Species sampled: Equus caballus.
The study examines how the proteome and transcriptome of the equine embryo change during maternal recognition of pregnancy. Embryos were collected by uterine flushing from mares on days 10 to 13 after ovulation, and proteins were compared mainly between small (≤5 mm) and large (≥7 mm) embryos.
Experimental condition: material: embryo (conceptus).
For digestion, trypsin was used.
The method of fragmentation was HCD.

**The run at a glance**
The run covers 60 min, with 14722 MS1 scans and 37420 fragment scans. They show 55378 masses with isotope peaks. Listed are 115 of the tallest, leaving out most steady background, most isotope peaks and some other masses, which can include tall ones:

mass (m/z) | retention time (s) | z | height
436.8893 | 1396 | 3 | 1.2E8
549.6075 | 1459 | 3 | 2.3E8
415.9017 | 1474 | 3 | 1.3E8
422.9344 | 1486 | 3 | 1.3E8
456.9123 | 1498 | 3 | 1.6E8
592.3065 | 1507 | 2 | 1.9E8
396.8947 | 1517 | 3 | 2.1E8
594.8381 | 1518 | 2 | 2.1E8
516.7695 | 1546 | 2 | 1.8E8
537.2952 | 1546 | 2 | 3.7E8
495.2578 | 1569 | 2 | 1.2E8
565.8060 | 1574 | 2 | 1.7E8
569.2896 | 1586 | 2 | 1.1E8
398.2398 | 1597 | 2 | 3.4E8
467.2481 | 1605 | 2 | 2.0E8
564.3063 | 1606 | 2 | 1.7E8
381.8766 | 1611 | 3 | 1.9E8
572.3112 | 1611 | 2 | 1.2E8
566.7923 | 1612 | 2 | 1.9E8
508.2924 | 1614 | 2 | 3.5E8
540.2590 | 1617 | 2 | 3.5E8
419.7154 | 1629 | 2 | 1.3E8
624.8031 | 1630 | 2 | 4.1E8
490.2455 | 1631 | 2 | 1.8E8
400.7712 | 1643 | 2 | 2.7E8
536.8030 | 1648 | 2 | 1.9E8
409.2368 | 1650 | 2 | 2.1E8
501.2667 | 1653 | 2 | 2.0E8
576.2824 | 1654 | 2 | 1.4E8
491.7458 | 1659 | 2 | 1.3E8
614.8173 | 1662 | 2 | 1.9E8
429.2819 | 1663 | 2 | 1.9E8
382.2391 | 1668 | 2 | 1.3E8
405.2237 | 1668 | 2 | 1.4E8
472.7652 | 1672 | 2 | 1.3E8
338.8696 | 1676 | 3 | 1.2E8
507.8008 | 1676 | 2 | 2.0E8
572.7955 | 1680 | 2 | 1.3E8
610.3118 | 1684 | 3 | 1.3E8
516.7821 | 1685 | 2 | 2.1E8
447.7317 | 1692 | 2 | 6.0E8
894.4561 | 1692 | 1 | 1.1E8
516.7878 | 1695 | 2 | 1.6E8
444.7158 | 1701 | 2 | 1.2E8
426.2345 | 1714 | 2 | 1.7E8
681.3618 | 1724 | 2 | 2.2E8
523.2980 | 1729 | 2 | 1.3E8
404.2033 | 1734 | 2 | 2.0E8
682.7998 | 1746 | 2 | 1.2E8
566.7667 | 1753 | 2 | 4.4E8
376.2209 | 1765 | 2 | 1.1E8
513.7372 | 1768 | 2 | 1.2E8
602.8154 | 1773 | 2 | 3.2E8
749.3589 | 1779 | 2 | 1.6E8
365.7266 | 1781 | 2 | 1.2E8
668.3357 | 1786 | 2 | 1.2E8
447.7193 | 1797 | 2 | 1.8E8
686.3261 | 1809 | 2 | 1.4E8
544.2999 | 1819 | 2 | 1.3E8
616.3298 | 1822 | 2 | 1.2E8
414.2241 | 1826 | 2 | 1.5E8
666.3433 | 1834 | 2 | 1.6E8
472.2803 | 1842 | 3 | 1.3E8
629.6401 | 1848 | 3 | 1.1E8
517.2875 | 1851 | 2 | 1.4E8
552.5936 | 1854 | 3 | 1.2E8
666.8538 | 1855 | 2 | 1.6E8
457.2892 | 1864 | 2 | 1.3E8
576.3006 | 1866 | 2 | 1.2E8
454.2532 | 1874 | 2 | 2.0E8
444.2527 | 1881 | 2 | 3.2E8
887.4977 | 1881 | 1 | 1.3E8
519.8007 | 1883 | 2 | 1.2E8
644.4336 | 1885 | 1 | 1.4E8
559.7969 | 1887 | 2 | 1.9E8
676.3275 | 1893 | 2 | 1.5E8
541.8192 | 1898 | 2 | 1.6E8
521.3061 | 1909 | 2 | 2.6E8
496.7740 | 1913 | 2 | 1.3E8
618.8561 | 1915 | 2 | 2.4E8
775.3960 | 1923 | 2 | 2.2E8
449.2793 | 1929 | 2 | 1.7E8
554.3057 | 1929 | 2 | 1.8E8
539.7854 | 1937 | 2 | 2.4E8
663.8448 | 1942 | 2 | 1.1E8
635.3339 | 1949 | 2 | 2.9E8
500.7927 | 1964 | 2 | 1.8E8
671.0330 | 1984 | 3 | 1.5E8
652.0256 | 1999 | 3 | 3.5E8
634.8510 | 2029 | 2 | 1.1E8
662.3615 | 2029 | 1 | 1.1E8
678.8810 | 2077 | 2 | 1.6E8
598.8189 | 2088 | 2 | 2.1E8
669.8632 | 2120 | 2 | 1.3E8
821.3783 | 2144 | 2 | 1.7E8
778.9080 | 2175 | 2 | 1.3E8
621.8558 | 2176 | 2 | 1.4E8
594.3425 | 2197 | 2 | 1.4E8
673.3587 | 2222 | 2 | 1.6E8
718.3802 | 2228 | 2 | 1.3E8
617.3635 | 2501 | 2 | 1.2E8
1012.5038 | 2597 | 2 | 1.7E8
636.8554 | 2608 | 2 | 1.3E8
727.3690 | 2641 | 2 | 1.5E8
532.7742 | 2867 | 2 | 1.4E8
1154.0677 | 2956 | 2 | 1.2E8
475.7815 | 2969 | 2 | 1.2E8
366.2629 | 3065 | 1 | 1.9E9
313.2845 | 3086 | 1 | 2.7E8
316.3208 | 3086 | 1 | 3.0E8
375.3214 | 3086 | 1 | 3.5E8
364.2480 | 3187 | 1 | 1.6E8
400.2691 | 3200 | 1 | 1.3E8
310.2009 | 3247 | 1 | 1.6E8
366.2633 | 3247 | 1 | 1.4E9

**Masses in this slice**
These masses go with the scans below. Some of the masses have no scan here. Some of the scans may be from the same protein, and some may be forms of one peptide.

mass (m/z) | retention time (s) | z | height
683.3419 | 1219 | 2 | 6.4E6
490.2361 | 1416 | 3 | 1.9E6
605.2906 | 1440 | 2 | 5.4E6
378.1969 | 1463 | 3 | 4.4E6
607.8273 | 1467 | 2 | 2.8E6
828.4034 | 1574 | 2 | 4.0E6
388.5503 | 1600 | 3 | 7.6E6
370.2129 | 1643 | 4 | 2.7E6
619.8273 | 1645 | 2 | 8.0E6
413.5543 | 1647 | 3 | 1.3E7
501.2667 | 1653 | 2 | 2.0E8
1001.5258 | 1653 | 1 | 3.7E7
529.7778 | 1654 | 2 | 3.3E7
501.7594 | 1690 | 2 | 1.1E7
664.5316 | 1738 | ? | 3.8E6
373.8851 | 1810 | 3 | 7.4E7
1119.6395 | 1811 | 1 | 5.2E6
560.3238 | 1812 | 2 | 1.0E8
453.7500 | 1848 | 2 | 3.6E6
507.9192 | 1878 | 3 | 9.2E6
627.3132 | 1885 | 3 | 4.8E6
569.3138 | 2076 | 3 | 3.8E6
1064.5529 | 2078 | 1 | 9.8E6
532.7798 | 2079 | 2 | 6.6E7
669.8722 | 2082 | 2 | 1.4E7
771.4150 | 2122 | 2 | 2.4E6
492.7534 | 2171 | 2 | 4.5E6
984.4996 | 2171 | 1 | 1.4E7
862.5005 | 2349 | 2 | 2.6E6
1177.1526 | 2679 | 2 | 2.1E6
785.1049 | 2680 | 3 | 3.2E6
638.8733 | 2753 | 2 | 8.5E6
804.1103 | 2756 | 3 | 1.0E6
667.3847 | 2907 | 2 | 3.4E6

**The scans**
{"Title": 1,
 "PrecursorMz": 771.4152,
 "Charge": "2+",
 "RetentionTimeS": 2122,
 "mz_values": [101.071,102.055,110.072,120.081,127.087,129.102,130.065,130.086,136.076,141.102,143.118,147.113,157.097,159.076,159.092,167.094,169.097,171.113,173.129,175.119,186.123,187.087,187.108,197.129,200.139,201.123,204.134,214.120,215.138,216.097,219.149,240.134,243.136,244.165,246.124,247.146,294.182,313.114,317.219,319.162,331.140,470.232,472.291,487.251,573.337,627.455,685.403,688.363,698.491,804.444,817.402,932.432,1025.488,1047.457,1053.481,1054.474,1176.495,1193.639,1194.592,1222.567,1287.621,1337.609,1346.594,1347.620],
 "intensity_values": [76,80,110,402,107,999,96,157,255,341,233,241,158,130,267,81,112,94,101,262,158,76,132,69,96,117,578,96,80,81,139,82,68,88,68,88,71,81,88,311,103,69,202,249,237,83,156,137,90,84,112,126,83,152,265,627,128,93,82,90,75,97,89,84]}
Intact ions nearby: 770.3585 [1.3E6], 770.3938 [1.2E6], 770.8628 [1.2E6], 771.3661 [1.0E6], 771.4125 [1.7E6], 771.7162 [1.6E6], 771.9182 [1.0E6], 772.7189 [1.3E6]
Interpretation: unassigned

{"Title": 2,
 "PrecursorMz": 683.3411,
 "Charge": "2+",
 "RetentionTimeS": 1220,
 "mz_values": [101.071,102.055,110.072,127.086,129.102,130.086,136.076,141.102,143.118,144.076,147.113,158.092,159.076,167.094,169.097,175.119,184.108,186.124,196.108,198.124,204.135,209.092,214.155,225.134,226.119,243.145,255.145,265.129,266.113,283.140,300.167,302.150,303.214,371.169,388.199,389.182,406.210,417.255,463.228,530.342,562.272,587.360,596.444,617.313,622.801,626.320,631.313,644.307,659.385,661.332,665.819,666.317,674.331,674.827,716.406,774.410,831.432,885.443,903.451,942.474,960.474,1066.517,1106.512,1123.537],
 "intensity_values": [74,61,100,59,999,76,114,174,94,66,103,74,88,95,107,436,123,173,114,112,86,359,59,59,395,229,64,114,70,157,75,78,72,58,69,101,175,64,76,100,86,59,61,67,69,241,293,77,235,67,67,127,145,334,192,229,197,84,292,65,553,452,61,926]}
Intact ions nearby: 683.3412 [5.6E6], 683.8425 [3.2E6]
Interpretation: NKYED[Carbamidomethyl]EINKR
Confidence: 0.25
Lower-ranked matches: NKYEDE[Carbamidomethyl]INKR (0.25); NKYE[Carbamidomethyl]DEINKR (0.25)
Positional isomers that this scan does not fully resolve.
Source protein: Keratin, type II cytoskeletal 8 (KRT8, F6WKL7) (or a close relative), if the peptide is right
Fragment ions (top candidate): 1123.54 -> y8+, 960.47 -> y7+, 175.12 -> y1+, 226.12 -> b2-NH3+, 674.83 -> precursor-NH3++, 626.32 -> y9++, 659.39 -> y5+, 243.15 -> b2+, 831.43 -> y6+, 406.21 -> b3+, 674.33 -> precursor-H2O++, 136.08 -> Y immonium, 389.18 -> b3-NH3+, 530.34 -> y4+, 562.27 -> y8++, 158.09 -> y1-NH3+, 303.21 -> y2+, 388.20 -> b3-H2O+, 617.31 -> y9-H2O++, 417.26 -> y3+, 1106.51 -> y8-NH3+, 102.06 -> E immonium, 225.13 -> b2-H2O+

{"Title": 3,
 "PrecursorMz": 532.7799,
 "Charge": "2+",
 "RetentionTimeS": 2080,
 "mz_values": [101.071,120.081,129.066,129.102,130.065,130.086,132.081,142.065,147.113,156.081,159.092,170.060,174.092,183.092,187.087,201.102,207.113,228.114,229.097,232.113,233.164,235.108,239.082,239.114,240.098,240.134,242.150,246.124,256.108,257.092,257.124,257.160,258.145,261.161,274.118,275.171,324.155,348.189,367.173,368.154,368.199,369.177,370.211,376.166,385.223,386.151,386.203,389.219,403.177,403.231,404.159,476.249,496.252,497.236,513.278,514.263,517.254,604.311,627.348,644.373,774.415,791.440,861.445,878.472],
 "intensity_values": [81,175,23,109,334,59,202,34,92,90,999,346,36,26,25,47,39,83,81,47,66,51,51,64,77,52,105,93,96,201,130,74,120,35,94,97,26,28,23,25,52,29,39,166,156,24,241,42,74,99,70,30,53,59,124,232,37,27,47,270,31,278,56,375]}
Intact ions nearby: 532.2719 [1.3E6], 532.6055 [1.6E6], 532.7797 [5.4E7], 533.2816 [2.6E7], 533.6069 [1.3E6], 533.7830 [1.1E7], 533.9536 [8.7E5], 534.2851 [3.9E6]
Interpretation: WSFLQQQK
Confidence: 0.99
Source protein: Keratin, type II cytoskeletal 8 (KRT8, F6WKL7) (or a close relative)
Fragment ions: 159.09 -> W immonium, 878.47 -> y7+, 791.44 -> y6+, 644.37 -> y5+, 386.20 -> y3-NH3+, 514.26 -> y4-NH3+, 120.08 -> F immonium, 257.12 -> internal-QQ, 513.28 -> y4-H2O+, 258.15 -> y2-NH3+, 129.10 -> y1-H2O+, 242.15 -> internal-LQ, 403.23 -> y3+, 275.17 -> y2+, 256.11 -> b2-H2O+, 274.12 -> b2+, 246.12 -> a2+, 147.11 -> y1+, 101.07 -> Q immonium, 403.18 -> b3-H2O+, 257.16 -> y2-H2O+, 233.16 -> internal-FL-CO, 130.09 -> y1-NH3+, 861.45 -> y7-NH3+, 235.11 -> internal-SF, 627.35 -> y5-NH3+, 389.22 -> internal-FLQ, 370.21 -> internal-LQQ, 207.11 -> internal-SF-CO, 261.16 -> internal-FL, 774.42 -> y6-NH3+, 476.25 -> internal-SFLQ, 348.19 -> internal-SFL

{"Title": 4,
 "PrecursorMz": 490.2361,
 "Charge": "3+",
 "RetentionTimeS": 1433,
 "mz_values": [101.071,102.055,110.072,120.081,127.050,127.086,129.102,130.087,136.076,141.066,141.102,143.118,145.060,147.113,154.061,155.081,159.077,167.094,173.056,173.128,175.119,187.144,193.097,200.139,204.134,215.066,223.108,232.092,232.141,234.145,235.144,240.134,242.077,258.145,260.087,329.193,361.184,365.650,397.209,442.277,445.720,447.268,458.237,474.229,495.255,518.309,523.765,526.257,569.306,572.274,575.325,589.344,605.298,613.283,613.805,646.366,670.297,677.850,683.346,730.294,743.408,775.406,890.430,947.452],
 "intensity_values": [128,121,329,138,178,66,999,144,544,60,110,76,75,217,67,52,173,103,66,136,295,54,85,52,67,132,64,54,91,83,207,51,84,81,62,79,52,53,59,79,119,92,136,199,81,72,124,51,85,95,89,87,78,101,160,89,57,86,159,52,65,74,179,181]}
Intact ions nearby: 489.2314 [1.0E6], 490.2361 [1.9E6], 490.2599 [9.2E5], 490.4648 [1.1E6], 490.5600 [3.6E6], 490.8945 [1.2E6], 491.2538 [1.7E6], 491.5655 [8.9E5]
Interpretation: AFHNEAQVNPE[Carbamidomethyl]R
Confidence: 0.40
Source protein: T-complex protein 1 subunit alpha (TCP1, A0A3Q2HLJ5), if the peptide is right
Fragment ions: 110.07 -> H immonium, 175.12 -> y1+, 120.08 -> F immonium, 458.24 -> y3+, 101.07 -> Q immonium, 102.06 -> E immonium, 572.27 -> y4+, 670.30 -> b6+, 361.18 -> y2+

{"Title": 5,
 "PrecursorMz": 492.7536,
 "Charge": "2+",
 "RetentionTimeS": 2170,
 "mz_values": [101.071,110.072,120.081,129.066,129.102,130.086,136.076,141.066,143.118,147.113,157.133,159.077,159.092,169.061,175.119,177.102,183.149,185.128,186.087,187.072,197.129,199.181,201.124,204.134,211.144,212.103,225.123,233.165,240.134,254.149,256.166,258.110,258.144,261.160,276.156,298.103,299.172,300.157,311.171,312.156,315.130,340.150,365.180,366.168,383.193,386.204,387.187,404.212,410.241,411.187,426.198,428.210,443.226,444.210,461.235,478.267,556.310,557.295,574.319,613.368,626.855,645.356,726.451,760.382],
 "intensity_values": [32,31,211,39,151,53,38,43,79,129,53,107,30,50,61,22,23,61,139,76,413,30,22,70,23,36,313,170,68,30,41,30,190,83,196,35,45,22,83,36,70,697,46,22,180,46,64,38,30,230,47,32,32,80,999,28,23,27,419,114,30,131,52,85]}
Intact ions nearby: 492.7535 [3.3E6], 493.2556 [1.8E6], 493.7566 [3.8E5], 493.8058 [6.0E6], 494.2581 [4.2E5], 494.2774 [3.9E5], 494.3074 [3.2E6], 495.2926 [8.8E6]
Interpretation: [Gln->pyro-Glu]-QLDALGQEK
Confidence: 0.99
Source protein: Keratin, type II cytoskeletal 8 (KRT8, F6WKL7) (or a close relative)
Fragment ions: 461.24 -> y4+, 340.15 -> b3+, 574.32 -> y5+, 197.13 -> a2+, 225.12 -> b2+, 411.19 -> b4+, 276.16 -> y2+, 258.14 -> y2-H2O+, 383.19 -> a4+, 129.10 -> y1-H2O+, 186.09 -> internal-GQ, 645.36 -> y6+, 147.11 -> y1+, 159.08 -> internal-DA-CO, 760.38 -> y7+, 444.21 -> y4-NH3+, 187.07 -> internal-DA, 315.13 -> internal-GQE, 387.19 -> y3-NH3+, 185.13 -> internal-AL, 130.09 -> y1-NH3+, 157.13 -> internal-AL-CO, 386.20 -> y3-H2O+, 299.17 -> internal-LGQ, 404.21 -> y3+, 312.16 -> a3+, 443.23 -> y4-H2O+, 101.07 -> Q immonium, 258.11 -> internal-QE, 557.30 -> y5-NH3+, 556.31 -> y5-H2O+, 300.16 -> internal-LDA

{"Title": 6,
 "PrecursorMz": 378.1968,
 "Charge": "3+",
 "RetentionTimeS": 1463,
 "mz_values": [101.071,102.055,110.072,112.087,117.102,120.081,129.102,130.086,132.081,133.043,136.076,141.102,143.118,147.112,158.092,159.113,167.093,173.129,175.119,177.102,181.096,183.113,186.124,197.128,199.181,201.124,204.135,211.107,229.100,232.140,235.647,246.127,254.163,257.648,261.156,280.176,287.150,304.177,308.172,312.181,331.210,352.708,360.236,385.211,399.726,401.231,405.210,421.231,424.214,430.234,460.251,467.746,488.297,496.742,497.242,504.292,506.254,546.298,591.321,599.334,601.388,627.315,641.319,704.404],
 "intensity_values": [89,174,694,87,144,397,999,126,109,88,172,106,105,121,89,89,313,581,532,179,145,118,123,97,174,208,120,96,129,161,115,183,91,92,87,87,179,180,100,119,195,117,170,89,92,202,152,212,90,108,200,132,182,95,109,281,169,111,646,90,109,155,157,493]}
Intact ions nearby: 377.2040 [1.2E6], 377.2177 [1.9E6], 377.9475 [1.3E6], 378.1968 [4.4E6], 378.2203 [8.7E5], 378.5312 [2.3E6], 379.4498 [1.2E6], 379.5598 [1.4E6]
Interpretation: FRPPETTER
Confidence: 0.80
Fragment ions: 175.12 -> y1+, 120.08 -> F immonium, 401.23 -> b3+, 304.18 -> b2+, 287.15 -> b2-NH3+, 102.06 -> E immonium, 506.25 -> y4+, 405.21 -> y3+, 158.09 -> y1-NH3+, 112.09 -> R-NH3 immonium

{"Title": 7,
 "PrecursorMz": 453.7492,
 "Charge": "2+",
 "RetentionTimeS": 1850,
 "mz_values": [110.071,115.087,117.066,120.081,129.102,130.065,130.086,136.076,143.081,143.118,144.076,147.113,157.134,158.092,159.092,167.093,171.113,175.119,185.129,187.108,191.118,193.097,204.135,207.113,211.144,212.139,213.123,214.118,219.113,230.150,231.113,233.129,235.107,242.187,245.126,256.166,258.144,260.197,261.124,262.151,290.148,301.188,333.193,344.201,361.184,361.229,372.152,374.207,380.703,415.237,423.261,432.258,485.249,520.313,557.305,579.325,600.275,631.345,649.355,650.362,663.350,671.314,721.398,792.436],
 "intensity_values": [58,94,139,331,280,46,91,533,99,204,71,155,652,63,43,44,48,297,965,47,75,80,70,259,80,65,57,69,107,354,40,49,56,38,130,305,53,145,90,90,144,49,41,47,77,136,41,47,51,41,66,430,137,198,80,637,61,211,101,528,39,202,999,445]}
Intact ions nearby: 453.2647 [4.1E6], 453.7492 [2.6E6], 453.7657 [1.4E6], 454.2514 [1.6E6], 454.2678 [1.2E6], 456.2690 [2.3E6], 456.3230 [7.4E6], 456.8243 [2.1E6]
Interpretation: [Carbamidomethyl]-SIEPYLK
Confidence: 0.70
Source protein: Succinate dehydrogenase [ubiquinone] iron-sulfur subunit, mitochondrial (SDHB, A0A9L0SBP9), if the peptide is right
Fragment ions: 136.08 -> Y immonium, 230.15 -> a2+, 129.10 -> y1-H2O+, 631.35 -> y5-H2O+, 520.31 -> y4+, 147.11 -> y1+, 260.20 -> y2+, 117.07 -> a1+, 649.36 -> y5+, 130.09 -> y1-NH3+, 423.26 -> y3+, 258.14 -> b2+, 242.19 -> y2-H2O+

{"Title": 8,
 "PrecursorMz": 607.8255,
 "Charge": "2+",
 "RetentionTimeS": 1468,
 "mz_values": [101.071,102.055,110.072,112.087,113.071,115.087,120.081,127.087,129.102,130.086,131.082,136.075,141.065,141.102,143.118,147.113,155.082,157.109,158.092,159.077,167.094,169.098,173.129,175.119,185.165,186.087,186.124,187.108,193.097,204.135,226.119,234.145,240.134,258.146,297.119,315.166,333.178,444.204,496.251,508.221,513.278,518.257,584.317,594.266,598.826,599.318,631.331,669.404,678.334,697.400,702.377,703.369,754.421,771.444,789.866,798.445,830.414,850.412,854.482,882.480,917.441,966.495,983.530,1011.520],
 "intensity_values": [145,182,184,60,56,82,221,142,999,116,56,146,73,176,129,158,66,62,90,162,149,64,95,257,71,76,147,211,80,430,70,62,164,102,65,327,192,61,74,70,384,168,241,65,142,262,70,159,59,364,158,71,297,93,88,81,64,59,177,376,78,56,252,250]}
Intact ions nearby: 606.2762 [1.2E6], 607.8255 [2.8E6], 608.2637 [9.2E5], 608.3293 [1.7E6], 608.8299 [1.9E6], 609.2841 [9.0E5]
Interpretation: RQLDALGQEK[Carbamidomethyl]
Confidence: 0.55
Lower-ranked matches: RQLDALGQE[Carbamidomethyl]K (0.20)
Positional isomers that this scan does not fully resolve.
Source protein: Keratin, type II cytoskeletal 8 (KRT8, F6WKL7) (or a close relative), if the peptide is right
Fragment ions (top candidate): 204.14 -> y1+, 513.28 -> b4+, 882.48 -> b8+, 697.40 -> b6+, 315.17 -> y2-H2O+, 754.42 -> b7+, 599.32 -> precursor-NH3++, 983.53 -> a9+, 1011.52 -> b9+, 584.32 -> b5+, 187.11 -> y1-NH3+, 333.18 -> y2+, 102.06 -> E immonium, 854.48 -> a8+, 518.26 -> y4+, 669.40 -> a6+, 702.38 -> y6+, 186.12 -> y1-H2O+, 101.07 -> Q immonium, 598.83 -> precursor-H2O++, 496.25 -> b4-NH3+, 444.20 -> y3-NH3+, 112.09 -> R-NH3 immonium

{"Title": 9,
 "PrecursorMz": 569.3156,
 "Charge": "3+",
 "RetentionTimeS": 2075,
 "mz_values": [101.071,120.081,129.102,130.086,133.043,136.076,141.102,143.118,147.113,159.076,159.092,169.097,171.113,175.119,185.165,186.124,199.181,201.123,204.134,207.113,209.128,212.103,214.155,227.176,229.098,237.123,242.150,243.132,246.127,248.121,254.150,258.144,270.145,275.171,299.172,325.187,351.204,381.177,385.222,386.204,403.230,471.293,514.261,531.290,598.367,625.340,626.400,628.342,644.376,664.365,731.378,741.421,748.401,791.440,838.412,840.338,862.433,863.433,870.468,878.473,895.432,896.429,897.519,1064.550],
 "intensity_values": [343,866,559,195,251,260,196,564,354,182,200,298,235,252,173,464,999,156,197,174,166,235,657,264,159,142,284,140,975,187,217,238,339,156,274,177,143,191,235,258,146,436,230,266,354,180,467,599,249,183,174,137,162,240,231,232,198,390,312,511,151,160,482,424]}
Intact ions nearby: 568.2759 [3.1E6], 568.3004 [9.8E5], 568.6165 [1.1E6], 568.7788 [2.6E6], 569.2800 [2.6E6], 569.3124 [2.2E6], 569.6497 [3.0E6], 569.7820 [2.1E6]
Interpretation: [Carbamidomethyl]-ILETKWSFLQQQK
Confidence: 0.40
Lower-ranked matches: ILETK[Carbamidomethyl]WSFLQQQK (0.35); ILE[Carbamidomethyl]TKWSFLQQQK (0.15)
Positional isomers that this scan does not fully resolve.
Source protein: Keratin, type II cytoskeletal 8 (KRT8, F6WKL7) (or a close relative)
Fragment ions (top candidate): 120.08 -> F immonium, 143.12 -> a1+, 129.10 -> y1-H2O+, 878.47 -> y7+, 1064.55 -> y8+, 147.11 -> y1+, 101.07 -> Q immonium, 531.29 -> y4+, 386.20 -> y3-NH3+, 644.38 -> y5+, 791.44 -> y6+, 258.14 -> y2-NH3+, 171.11 -> b1+, 385.22 -> y3-H2O+, 514.26 -> y4-NH3+, 159.09 -> W immonium, 130.09 -> y1-NH3+, 275.17 -> y2+, 403.23 -> y3+

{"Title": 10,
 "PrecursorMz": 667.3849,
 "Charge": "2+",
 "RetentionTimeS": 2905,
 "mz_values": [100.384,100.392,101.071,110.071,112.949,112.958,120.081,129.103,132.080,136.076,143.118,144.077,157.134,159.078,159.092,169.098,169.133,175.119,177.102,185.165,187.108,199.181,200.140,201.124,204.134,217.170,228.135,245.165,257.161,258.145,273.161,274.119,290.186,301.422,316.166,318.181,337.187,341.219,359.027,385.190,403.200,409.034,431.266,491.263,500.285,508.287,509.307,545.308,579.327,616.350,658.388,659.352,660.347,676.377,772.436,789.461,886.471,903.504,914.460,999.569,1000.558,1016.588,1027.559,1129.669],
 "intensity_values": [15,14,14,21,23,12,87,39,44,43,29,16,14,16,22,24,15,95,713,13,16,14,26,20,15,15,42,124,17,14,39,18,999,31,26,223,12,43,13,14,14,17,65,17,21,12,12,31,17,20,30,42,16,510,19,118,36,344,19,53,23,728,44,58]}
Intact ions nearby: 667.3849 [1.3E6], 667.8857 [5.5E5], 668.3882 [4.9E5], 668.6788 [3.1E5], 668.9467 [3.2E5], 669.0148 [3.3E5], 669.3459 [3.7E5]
Interpretation: [Carbamidomethyl]-FILNLPAFSVR
Confidence: 0.90
Source protein: Proteasome subunit beta (PSMB2, F6WL01)
Fragment ions: 290.19 -> a2+, 1016.59 -> y9+, 177.10 -> a1+, 676.38 -> y6+, 903.50 -> y8+, 318.18 -> b2+, 789.46 -> y7+, 175.12 -> y1+, 120.08 -> F immonium, 431.27 -> b3+, 1129.67 -> y10+, 999.57 -> y9-NH3+, 341.22 -> internal-ILN, 228.14 -> internal-LN, 659.35 -> y6-NH3+, 886.47 -> y8-NH3+, 545.31 -> b4+, 658.39 -> b5+, 316.17 -> internal-PAF, 200.14 -> internal-LN-CO, 169.10 -> internal-PA, 500.29 -> y9-NH3++, 772.44 -> y7-NH3+, 491.26 -> y4-NH3+, 257.16 -> y2-NH3+, 579.33 -> y5+, 187.11 -> internal-SV, 403.20 -> internal-PAFS, 508.29 -> y4+

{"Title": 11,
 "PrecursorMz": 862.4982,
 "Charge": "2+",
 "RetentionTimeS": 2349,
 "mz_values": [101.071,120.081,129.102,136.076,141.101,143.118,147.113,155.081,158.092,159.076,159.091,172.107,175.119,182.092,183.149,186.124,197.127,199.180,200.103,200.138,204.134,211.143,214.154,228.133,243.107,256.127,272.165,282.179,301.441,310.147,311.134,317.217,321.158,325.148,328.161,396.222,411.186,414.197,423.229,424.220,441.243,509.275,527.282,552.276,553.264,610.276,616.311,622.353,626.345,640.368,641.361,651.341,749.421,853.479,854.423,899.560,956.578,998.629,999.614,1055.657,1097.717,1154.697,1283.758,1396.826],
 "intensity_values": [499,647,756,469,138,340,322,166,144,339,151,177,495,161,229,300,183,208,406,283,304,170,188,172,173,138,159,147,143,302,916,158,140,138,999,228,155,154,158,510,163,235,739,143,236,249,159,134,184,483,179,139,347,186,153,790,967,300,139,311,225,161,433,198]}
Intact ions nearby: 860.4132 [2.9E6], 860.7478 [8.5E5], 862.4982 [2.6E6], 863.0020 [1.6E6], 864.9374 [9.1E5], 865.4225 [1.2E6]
Interpretation: unidentified

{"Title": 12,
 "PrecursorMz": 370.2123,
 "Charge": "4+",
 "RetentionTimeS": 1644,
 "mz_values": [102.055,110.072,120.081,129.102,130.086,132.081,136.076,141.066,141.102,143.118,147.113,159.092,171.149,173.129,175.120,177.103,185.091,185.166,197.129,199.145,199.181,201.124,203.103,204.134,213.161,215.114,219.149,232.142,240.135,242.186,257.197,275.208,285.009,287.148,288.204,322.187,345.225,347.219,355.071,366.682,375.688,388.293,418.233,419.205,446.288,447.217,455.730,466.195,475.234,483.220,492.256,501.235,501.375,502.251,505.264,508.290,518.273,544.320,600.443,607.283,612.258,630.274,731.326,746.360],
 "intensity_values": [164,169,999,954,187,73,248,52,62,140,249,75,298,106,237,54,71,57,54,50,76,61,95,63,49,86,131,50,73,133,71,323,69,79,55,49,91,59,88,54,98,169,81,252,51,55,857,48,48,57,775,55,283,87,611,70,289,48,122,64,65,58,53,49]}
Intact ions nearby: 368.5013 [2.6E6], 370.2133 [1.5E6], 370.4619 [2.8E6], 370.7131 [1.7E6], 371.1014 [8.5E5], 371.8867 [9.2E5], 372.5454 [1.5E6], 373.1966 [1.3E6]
Interpretation: TEKENEFVLIKK
Confidence: 0.99
Source protein: Keratin, type II cytoskeletal 8 (KRT8, F6WKL7) (or a close relative)
Fragment ions: 120.08 -> F immonium, 129.10 -> y1-H2O+, 275.21 -> y2+, 501.38 -> y4+, 147.11 -> y1+, 130.09 -> y1-NH3+, 388.29 -> y3+, 102.06 -> E immonium, 600.44 -> y5+, 203.10 -> a2+, 257.20 -> y2-H2O+, 731.33 -> b6+

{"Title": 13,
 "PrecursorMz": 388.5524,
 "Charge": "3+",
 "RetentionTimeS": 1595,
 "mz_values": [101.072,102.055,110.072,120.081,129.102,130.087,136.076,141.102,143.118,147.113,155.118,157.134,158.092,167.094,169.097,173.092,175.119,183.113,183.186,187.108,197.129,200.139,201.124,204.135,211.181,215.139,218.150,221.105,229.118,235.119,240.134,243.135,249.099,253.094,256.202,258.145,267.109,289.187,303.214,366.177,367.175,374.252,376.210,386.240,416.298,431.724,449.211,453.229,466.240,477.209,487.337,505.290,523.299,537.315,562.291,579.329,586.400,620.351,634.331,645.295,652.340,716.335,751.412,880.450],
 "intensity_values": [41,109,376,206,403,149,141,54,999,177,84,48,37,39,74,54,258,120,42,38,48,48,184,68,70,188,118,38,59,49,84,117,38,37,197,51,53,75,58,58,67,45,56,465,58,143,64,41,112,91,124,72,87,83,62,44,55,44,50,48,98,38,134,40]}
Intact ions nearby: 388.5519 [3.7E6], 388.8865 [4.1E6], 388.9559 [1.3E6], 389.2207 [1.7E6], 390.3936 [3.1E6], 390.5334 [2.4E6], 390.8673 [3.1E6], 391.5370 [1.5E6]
Interpretation: [Carbamidomethyl]-LLEVEHPAAK
Confidence: 0.70
Source protein: T-complex protein 1 subunit alpha (TCP1, A0A3Q2HLJ5), if the peptide is right
Fragment ions: 143.12 -> a1+, 386.24 -> y4+, 129.10 -> y1-H2O+, 110.07 -> H immonium, 256.20 -> a2+, 215.14 -> internal-LE-CO, 201.12 -> y2-NH3+, 147.11 -> y1+, 130.09 -> y1-NH3+, 431.72 -> y8-H2O++, 751.41 -> y7+, 218.15 -> y2+, 243.14 -> internal-LE, 102.06 -> E immonium, 652.34 -> y6+, 523.30 -> y5+, 240.13 -> internal-PAA, 289.19 -> y3+, 169.10 -> internal-PA, 229.12 -> internal-EV, 366.18 -> internal-VEH, 376.21 -> y7++, 141.10 -> internal-PA-CO, 267.11 -> internal-EH, 634.33 -> y6-H2O+, 235.12 -> internal-HP, 200.14 -> y2-H2O+, 880.45 -> y8+, 249.10 -> internal-EH-H2O

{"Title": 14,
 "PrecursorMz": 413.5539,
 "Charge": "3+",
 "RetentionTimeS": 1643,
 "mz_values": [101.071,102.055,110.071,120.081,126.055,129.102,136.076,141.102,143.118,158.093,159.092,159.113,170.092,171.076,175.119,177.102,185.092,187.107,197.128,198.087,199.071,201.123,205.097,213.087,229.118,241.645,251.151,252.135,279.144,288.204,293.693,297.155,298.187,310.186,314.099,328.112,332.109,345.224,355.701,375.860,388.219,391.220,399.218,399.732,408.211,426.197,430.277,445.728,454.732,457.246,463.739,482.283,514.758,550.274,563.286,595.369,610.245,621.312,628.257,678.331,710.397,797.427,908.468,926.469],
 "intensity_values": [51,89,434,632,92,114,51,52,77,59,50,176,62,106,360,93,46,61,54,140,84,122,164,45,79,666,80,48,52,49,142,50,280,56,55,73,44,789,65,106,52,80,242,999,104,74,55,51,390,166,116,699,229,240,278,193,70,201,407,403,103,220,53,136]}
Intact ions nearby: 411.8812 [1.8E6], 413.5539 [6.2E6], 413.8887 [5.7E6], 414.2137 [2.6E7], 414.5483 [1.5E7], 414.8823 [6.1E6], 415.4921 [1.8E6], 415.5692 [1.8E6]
Interpretation: IPDDPDRLAAR
Confidence: 0.90
Fragment ions: 399.73 -> y7++, 175.12 -> y1+, 563.29 -> y10++, 514.76 -> y9++, 457.25 -> y8++, 293.69 -> y5++, 375.86 -> y10+++, 391.22 -> y7-NH3++, 328.11 -> internal-PDD, 158.09 -> y1-NH3+, 430.28 -> y4+

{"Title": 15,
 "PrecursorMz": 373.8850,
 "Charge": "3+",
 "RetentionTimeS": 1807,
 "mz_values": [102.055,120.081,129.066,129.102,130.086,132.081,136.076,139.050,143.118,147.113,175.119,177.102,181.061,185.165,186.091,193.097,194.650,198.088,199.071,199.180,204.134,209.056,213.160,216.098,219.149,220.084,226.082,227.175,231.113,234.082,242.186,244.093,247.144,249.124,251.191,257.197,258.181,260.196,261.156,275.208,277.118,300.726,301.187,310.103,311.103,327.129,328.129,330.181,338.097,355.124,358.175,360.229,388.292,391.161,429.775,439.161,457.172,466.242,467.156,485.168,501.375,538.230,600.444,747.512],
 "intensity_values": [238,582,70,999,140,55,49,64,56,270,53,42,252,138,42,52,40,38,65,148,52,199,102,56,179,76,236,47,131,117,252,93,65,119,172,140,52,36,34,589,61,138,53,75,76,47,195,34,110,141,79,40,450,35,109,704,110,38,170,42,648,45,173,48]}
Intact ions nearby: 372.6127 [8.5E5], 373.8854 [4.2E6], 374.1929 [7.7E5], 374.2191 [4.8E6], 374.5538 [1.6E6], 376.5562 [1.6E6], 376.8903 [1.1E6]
Relative to scan 12, the neutral mass is about 358.19 Da lighter. The peaks in common include that scan's y1+, y2+, y3+, y4+ and y5+.
Interpretation: ENEFVLIKK
Confidence: 0.99
Source protein: Keratin, type II cytoskeletal 8 (KRT8, F6WKL7) (or a close relative)
Fragment ions: 129.10 -> y1-H2O+, 501.38 -> y4+, 275.21 -> y2+, 120.08 -> F immonium, 388.29 -> y3+, 147.11 -> y1+, 242.19 -> internal-IK, 102.06 -> a1+, 226.08 -> b2-H2O+, 219.15 -> internal-FV-CO, 600.44 -> y5+, 251.19 -> y4++, 199.18 -> internal-LI-CO, 355.12 -> b3-H2O+, 257.20 -> y2-H2O+, 130.09 -> y1-NH3+, 300.73 -> y5++, 185.17 -> internal-VL-CO, 249.12 -> internal-EF-CO, 429.78 -> y7-H2O++, 213.16 -> internal-VL, 244.09 -> b2+, 247.14 -> internal-FV, 277.12 -> internal-EF, 216.10 -> a2+, 258.18 -> y2-NH3+, 747.51 -> y6+, 227.18 -> internal-LI, 360.23 -> internal-FVL, 194.65 -> y3++, 391.16 -> internal-NEF

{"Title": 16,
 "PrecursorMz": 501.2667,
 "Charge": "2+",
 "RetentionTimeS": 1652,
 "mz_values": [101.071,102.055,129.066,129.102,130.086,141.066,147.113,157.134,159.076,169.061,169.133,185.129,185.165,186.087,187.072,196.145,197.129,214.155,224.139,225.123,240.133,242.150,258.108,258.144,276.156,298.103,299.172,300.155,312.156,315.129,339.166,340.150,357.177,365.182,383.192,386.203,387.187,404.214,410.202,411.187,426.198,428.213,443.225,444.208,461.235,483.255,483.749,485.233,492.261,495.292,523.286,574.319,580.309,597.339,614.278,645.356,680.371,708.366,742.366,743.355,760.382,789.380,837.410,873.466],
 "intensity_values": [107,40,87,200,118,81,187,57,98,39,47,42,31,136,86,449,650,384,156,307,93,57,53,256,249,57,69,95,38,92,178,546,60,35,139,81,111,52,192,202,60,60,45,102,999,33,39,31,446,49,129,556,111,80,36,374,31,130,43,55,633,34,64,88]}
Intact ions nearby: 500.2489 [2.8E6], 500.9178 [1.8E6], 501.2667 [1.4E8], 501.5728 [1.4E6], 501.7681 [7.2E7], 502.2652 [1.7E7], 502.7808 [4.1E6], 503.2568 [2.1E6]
Relative to scan 5, this peptide measures about 17.03 Da heavier. Shared peaks include scan 5's y1+, y2+, y3+, y4+, y5+, y6+ and y7+. Moved by the same mass: that scan's b2+ to 242.15, b3+ to 357.18, b4+ to 428.21.
Interpretation: QLDALGQEK
Confidence: 0.99
Source protein: Keratin, type II cytoskeletal 8 (KRT8, F6WKL7) (or a close relative)
Fragment ions: 461.24 -> y4+, 760.38 -> y7+, 574.32 -> y5+, 340.15 -> b3-NH3+, 492.26 -> precursor-H2O++, 214.16 -> a2+, 645.36 -> y6+, 225.12 -> b2-NH3+, 258.14 -> y2-H2O+, 276.16 -> y2+, 411.19 -> b4-NH3+, 129.10 -> y1-H2O+, 410.20 -> b4-H2O+, 147.11 -> y1+, 339.17 -> b3-H2O+, 224.14 -> b2-H2O+, 186.09 -> internal-GQ, 708.37 -> b7-H2O+, 523.29 -> b5-H2O+, 130.09 -> y1-NH3+, 387.19 -> y3-NH3+, 580.31 -> b6-H2O+, 101.07 -> a1+, 444.21 -> y4-NH3+, 159.08 -> internal-DA-CO, 300.16 -> internal-LDA, 315.13 -> internal-GQE, 873.47 -> y8+, 187.07 -> internal-DA, 386.20 -> y3-H2O+, 299.17 -> internal-LGQ, 837.41 -> b8-H2O+, 428.21 -> b4+, 357.18 -> b3+, 157.13 -> internal-AL-CO, 242.15 -> b2+, 743.36 -> y7-NH3+, 258.11 -> internal-QE, 404.21 -> y3+, 443.23 -> y4-H2O+, 742.37 -> y7-H2O+, 185.13 -> internal-AL, 102.06 -> E immonium

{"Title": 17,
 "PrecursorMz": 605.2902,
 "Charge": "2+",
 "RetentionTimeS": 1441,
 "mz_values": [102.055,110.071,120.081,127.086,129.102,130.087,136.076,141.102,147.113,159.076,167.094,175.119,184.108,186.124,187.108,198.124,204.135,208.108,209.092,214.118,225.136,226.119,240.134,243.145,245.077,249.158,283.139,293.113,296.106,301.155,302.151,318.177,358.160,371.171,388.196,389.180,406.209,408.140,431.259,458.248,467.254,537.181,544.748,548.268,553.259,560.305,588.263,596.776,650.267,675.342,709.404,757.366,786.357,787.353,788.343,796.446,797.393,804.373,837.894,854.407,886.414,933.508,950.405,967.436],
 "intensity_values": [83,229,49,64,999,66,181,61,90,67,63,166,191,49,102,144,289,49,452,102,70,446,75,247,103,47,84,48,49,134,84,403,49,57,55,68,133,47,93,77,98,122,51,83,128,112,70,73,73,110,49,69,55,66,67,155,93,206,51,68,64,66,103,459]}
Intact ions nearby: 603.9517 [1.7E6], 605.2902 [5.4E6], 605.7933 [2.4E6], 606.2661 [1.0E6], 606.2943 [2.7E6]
Interpretation: unassigned

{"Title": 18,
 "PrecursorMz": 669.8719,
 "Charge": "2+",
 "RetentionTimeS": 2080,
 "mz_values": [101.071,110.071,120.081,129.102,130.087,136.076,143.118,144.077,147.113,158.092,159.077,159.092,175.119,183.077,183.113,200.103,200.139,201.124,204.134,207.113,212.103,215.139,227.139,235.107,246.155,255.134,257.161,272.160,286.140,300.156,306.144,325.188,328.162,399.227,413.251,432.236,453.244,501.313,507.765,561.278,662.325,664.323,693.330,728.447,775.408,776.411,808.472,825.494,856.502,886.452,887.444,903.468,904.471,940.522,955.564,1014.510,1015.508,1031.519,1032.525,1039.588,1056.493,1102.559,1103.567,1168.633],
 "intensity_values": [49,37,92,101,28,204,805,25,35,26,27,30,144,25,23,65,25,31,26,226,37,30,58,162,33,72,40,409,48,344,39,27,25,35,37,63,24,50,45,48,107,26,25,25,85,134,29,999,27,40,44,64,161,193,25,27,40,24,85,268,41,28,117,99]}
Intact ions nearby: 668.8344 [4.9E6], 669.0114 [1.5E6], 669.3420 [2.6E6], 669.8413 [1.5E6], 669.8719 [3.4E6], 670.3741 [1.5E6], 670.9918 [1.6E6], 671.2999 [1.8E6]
Interpretation: [Carbamidomethyl]-LEVDPNIQVVR
Confidence: 0.85
Source protein: Keratin, type II cytoskeletal 8 (KRT8, F6WKL7) (or a close relative)
Fragment ions: 825.49 -> y7+, 143.12 -> a1+, 272.16 -> a2+, 300.16 -> b2+, 1039.59 -> y9+, 940.52 -> y8+, 175.12 -> y1+, 1168.63 -> y10+, 501.31 -> y4+, 101.07 -> Q immonium, 257.16 -> y2-NH3+, 212.10 -> internal-PN, 413.25 -> y7++, 399.23 -> b3+, 808.47 -> y7-NH3+, 325.19 -> internal-PNI, 158.09 -> y1-NH3+, 728.45 -> y6+, 453.24 -> internal-PNIQ

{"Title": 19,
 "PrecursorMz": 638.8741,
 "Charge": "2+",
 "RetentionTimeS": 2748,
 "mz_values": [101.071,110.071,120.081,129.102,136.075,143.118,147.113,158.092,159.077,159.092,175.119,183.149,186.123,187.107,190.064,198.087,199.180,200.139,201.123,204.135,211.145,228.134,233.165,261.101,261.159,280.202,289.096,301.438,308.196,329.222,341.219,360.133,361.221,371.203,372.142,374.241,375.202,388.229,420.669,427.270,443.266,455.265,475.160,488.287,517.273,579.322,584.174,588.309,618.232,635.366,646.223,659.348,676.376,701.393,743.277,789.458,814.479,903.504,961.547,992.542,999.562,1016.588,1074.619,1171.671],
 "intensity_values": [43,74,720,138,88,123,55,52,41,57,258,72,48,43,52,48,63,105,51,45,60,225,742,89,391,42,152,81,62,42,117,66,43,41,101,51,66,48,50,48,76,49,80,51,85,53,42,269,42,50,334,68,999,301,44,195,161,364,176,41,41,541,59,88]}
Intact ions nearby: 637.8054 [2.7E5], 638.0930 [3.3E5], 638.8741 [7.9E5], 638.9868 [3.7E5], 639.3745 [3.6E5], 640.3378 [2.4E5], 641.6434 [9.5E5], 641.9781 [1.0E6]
Against scan 10, this peptide measures about 57.02 Da lighter. Shared peaks include scan 10's y1+, y5+, y6+, y7+, y8+ and y9+. Shifted by that mass: that scan's b2+ to 261.16, b3+ to 374.24, b4+ to 488.29.
Interpretation: FILNLPAFSVR
Confidence: 0.99
Source protein: Proteasome subunit beta (PSMB2, F6WL01)
Fragment ions: 676.38 -> y6+, 233.17 -> a2+, 120.08 -> F immonium, 1016.59 -> y9+, 261.16 -> b2+, 903.50 -> y8+, 175.12 -> y1+, 228.13 -> internal-LN, 789.46 -> y7+, 341.22 -> internal-ILN, 200.14 -> internal-LN-CO, 183.15 -> internal-LP-CO, 659.35 -> y6-NH3+, 211.15 -> internal-LP, 579.32 -> y5+, 158.09 -> y1-NH3+, 488.29 -> b4+, 374.24 -> b3+, 361.22 -> y3+, 187.11 -> internal-SV, 999.56 -> y9-NH3+

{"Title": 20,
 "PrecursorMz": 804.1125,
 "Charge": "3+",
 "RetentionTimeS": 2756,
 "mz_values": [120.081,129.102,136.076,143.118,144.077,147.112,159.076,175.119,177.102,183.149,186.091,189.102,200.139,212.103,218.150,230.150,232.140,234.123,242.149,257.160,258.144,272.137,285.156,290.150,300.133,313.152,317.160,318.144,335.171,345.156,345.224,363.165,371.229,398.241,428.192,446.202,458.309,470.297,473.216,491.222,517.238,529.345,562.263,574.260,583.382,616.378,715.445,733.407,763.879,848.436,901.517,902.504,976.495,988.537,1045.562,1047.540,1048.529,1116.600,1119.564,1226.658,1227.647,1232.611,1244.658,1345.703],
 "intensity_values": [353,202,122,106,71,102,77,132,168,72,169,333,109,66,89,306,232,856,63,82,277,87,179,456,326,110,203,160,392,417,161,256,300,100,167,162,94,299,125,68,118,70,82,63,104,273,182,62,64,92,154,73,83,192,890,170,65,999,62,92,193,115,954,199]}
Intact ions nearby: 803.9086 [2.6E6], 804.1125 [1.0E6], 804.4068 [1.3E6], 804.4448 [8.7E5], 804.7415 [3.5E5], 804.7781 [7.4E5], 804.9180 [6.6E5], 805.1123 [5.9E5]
Interpretation: [Carbamidomethyl]-SLLVIPNTLAVNAAQDSTDLVAK
Confidence: 0.35
Source protein: T-complex protein 1 subunit alpha (TCP1, A0A3Q2HLJ5), if the peptide is right
Fragment ions: 230.15 -> a2+, 371.23 -> b3+, 470.30 -> b4+, 258.14 -> b2+, 129.10 -> y1-H2O+, 1047.54 -> y10+, 1232.61 -> y12+, 200.14 -> y2-H2O+, 583.38 -> b5+, 147.11 -> y1+, 848.44 -> y8+, 218.15 -> y2+, 976.50 -> y9+, 733.41 -> y7+

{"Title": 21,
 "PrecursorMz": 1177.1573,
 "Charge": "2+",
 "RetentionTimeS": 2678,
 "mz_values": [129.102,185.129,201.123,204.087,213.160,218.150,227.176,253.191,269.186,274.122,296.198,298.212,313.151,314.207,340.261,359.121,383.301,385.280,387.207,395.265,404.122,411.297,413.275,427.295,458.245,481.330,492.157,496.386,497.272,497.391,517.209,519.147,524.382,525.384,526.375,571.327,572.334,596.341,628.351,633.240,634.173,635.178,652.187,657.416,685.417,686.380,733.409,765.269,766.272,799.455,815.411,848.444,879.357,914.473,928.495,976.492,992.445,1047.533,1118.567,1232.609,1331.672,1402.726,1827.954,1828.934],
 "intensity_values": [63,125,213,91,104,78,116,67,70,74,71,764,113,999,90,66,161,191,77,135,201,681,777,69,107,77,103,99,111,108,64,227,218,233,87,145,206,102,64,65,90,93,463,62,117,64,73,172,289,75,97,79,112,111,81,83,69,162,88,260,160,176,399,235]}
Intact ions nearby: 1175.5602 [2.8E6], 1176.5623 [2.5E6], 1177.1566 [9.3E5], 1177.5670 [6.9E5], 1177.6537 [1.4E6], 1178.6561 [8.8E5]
Interpretation: SLLVIPNTLAVNAAQDSTDLVAK
Confidence: 0.99
Source protein: T-complex protein 1 subunit alpha (TCP1, A0A3Q2HLJ5)
Fragment ions: 314.21 -> b3+, 413.28 -> b4+, 1827.95 -> y18+, 1232.61 -> y12+, 201.12 -> b2+, 385.28 -> a4+, 1402.73 -> y14+, 1047.53 -> y10+, 1331.67 -> y13+, 395.27 -> b4-H2O+, 313.15 -> internal-PNT, 497.27 -> internal-PNTLA, 914.47 -> y18++, 596.34 -> internal-PNTLAV, 1118.57 -> y11+, 976.49 -> y9+, 848.44 -> y8+, 218.15 -> y2+, 733.41 -> y7+, 296.20 -> b3-H2O+, 129.10 -> y1-H2O+

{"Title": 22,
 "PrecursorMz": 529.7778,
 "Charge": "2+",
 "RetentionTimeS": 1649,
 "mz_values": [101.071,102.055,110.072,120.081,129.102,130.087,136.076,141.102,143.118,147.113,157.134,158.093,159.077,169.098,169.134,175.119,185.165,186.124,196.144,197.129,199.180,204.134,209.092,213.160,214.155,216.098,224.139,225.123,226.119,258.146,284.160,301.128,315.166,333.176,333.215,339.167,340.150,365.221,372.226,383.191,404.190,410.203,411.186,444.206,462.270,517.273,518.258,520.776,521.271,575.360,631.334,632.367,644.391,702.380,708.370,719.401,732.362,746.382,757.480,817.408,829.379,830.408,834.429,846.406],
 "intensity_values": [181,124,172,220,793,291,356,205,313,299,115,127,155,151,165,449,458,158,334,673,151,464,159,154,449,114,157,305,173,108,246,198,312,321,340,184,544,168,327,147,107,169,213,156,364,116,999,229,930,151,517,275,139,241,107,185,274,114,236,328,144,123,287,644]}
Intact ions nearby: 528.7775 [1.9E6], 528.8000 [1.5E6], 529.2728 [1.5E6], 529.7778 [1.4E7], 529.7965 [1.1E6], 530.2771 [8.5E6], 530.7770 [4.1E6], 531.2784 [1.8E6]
Compared with scan 16, the neutral mass is about 57.02 Da heavier. Shared peaks include that scan's y1+. Shifted by that mass: scan 16's y2+ to 333.18, y4+ to 518.26, y6+ to 702.38, y7+ to 817.41.
Interpretation: QLDALGQE[Carbamidomethyl]K
Confidence: 0.75
Source protein: Keratin, type II cytoskeletal 8 (KRT8, F6WKL7) (or a close relative), if the peptide is right
Fragment ions: 518.26 -> y4+, 521.27 -> precursor-NH3++, 129.10 -> y1-H2O+, 340.15 -> b3-NH3+, 214.16 -> a2+, 817.41 -> y7+, 333.18 -> y2+, 315.17 -> y2-H2O+, 225.12 -> b2-NH3+, 147.11 -> y1+, 130.09 -> y1-NH3+, 702.38 -> y6+, 520.78 -> precursor-H2O++, 411.19 -> b4-NH3+, 339.17 -> b3-H2O+, 101.07 -> a1+, 410.20 -> b4-H2O+, 224.14 -> b2-H2O+, 444.21 -> y3-NH3+, 708.37 -> b7-H2O+

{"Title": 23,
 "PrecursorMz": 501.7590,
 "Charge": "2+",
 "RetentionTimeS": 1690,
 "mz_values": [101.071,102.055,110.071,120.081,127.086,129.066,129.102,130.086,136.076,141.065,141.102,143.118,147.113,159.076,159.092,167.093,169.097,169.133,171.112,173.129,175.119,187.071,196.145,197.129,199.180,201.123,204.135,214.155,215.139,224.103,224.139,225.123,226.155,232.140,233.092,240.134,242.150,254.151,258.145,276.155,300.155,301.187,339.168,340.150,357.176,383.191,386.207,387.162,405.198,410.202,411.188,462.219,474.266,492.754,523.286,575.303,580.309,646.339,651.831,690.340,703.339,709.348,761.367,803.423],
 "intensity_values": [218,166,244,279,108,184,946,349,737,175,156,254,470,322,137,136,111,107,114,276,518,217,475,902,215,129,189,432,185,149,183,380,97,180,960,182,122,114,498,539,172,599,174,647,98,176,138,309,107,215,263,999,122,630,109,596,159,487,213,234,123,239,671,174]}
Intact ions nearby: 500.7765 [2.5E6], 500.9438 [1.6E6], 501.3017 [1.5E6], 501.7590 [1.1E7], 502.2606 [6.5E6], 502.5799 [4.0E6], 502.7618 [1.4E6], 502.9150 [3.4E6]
Against scan 16, this peptide measures about 0.98 Da heavier. Recurring here: scan 16's b2+, b3+, y1+ and y2+. Shifted by that mass: that scan's y3+ to 405.20, y4+ to 462.22, y5+ to 575.30, y6+ to 646.34, y7+ to 761.37.
Interpretation: QLDALGQ[Deamidated]EK
Confidence: 0.99
Source protein: Keratin, type II cytoskeletal 8 (KRT8, F6WKL7) (or a close relative)
Fragment ions: 462.22 -> y4+, 129.10 -> y1-H2O+, 761.37 -> y7+, 340.15 -> b3-NH3+, 492.75 -> precursor-H2O++, 575.30 -> y5+, 276.16 -> y2+, 258.15 -> y2-H2O+, 646.34 -> y6+, 147.11 -> y1+, 214.16 -> a2+, 225.12 -> b2-NH3+, 130.09 -> y1-NH3+, 159.08 -> internal-DA-CO, 411.19 -> b4-NH3+, 143.12 -> internal-LG-CO, 709.35 -> b7-H2O+, 101.07 -> a1+, 187.07 -> internal-DA, 410.20 -> b4-H2O+, 224.14 -> b2-H2O+, 339.17 -> b3-H2O+, 300.16 -> internal-LDA, 102.06 -> E immonium, 580.31 -> b6-H2O+, 242.15 -> b2+, 171.11 -> internal-LG, 523.29 -> b5-H2O+, 405.20 -> y3+, 357.18 -> b3+

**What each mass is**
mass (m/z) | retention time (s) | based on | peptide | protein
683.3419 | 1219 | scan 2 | NKYED[Carbamidomethyl]EINKR (only a guess) | KRT8 (or a close relative), if the peptide is right
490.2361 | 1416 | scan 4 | AFHNEAQVNPE[Carbamidomethyl]R (only a guess) | TCP1, if the peptide is right
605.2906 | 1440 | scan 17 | unlabelled | -
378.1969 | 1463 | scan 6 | FRPPETTER (uncertain) | -
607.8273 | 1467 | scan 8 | RQLDALGQEK[Carbamidomethyl] (uncertain) | KRT8 (or a close relative), if the peptide is right
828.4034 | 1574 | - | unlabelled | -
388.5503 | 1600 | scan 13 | [Carbamidomethyl]-LLEVEHPAAK (uncertain) | TCP1, if the peptide is right
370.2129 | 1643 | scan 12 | TEKENEFVLIKK | KRT8 (or a close relative)
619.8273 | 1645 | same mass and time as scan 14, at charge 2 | IPDDPDRLAAR | -
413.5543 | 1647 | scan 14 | IPDDPDRLAAR | -
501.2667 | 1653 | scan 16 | QLDALGQEK | KRT8 (or a close relative)
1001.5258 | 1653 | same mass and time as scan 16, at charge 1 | QLDALGQEK | KRT8 (or a close relative)
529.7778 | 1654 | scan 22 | QLDALGQE[Carbamidomethyl]K (uncertain) | KRT8 (or a close relative), if the peptide is right
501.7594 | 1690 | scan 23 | QLDALGQ[Deamidated]EK | KRT8 (or a close relative)
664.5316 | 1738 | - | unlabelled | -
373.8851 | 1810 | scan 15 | ENEFVLIKK | KRT8 (or a close relative)
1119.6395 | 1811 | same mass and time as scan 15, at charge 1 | ENEFVLIKK | KRT8 (or a close relative)
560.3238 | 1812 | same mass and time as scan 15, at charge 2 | ENEFVLIKK | KRT8 (or a close relative)
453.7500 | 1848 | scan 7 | [Carbamidomethyl]-SIEPYLK (uncertain) | SDHB, if the peptide is right
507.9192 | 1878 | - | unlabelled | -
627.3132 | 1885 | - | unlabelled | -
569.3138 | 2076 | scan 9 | [Carbamidomethyl]-ILETKWSFLQQQK (site uncertain) | KRT8 (or a close relative)
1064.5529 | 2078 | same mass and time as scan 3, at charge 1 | WSFLQQQK | KRT8 (or a close relative)
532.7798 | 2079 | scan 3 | WSFLQQQK | KRT8 (or a close relative)
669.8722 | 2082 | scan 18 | [Carbamidomethyl]-LEVDPNIQVVR | KRT8 (or a close relative)
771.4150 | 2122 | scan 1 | unlabelled | -
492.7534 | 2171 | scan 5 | [Gln->pyro-Glu]-QLDALGQEK | KRT8 (or a close relative)
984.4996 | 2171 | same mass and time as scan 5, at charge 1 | [Gln->pyro-Glu]-QLDALGQEK | KRT8 (or a close relative)
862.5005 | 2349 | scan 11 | unlabelled | -
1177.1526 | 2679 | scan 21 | SLLVIPNTLAVNAAQDSTDLVAK | TCP1
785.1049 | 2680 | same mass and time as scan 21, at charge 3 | SLLVIPNTLAVNAAQDSTDLVAK | TCP1
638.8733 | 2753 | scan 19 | FILNLPAFSVR | PSMB2
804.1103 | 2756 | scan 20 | [Carbamidomethyl]-SLLVIPNTLAVNAAQDSTDLVAK (only a guess) | TCP1, if the peptide is right
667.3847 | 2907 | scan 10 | [Carbamidomethyl]-FILNLPAFSVR | PSMB2

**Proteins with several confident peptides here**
- Scans 3, 5, 9, 12, 15, 16, 18 and 23: 6 peptides of Keratin, type II cytoskeletal 8 (KRT8, F6WKL7). These scans cover residues 84-94, 124-136, 156-164 and 193-204 of its 492 residues. Scans 2, 8 and 22 may belong here too.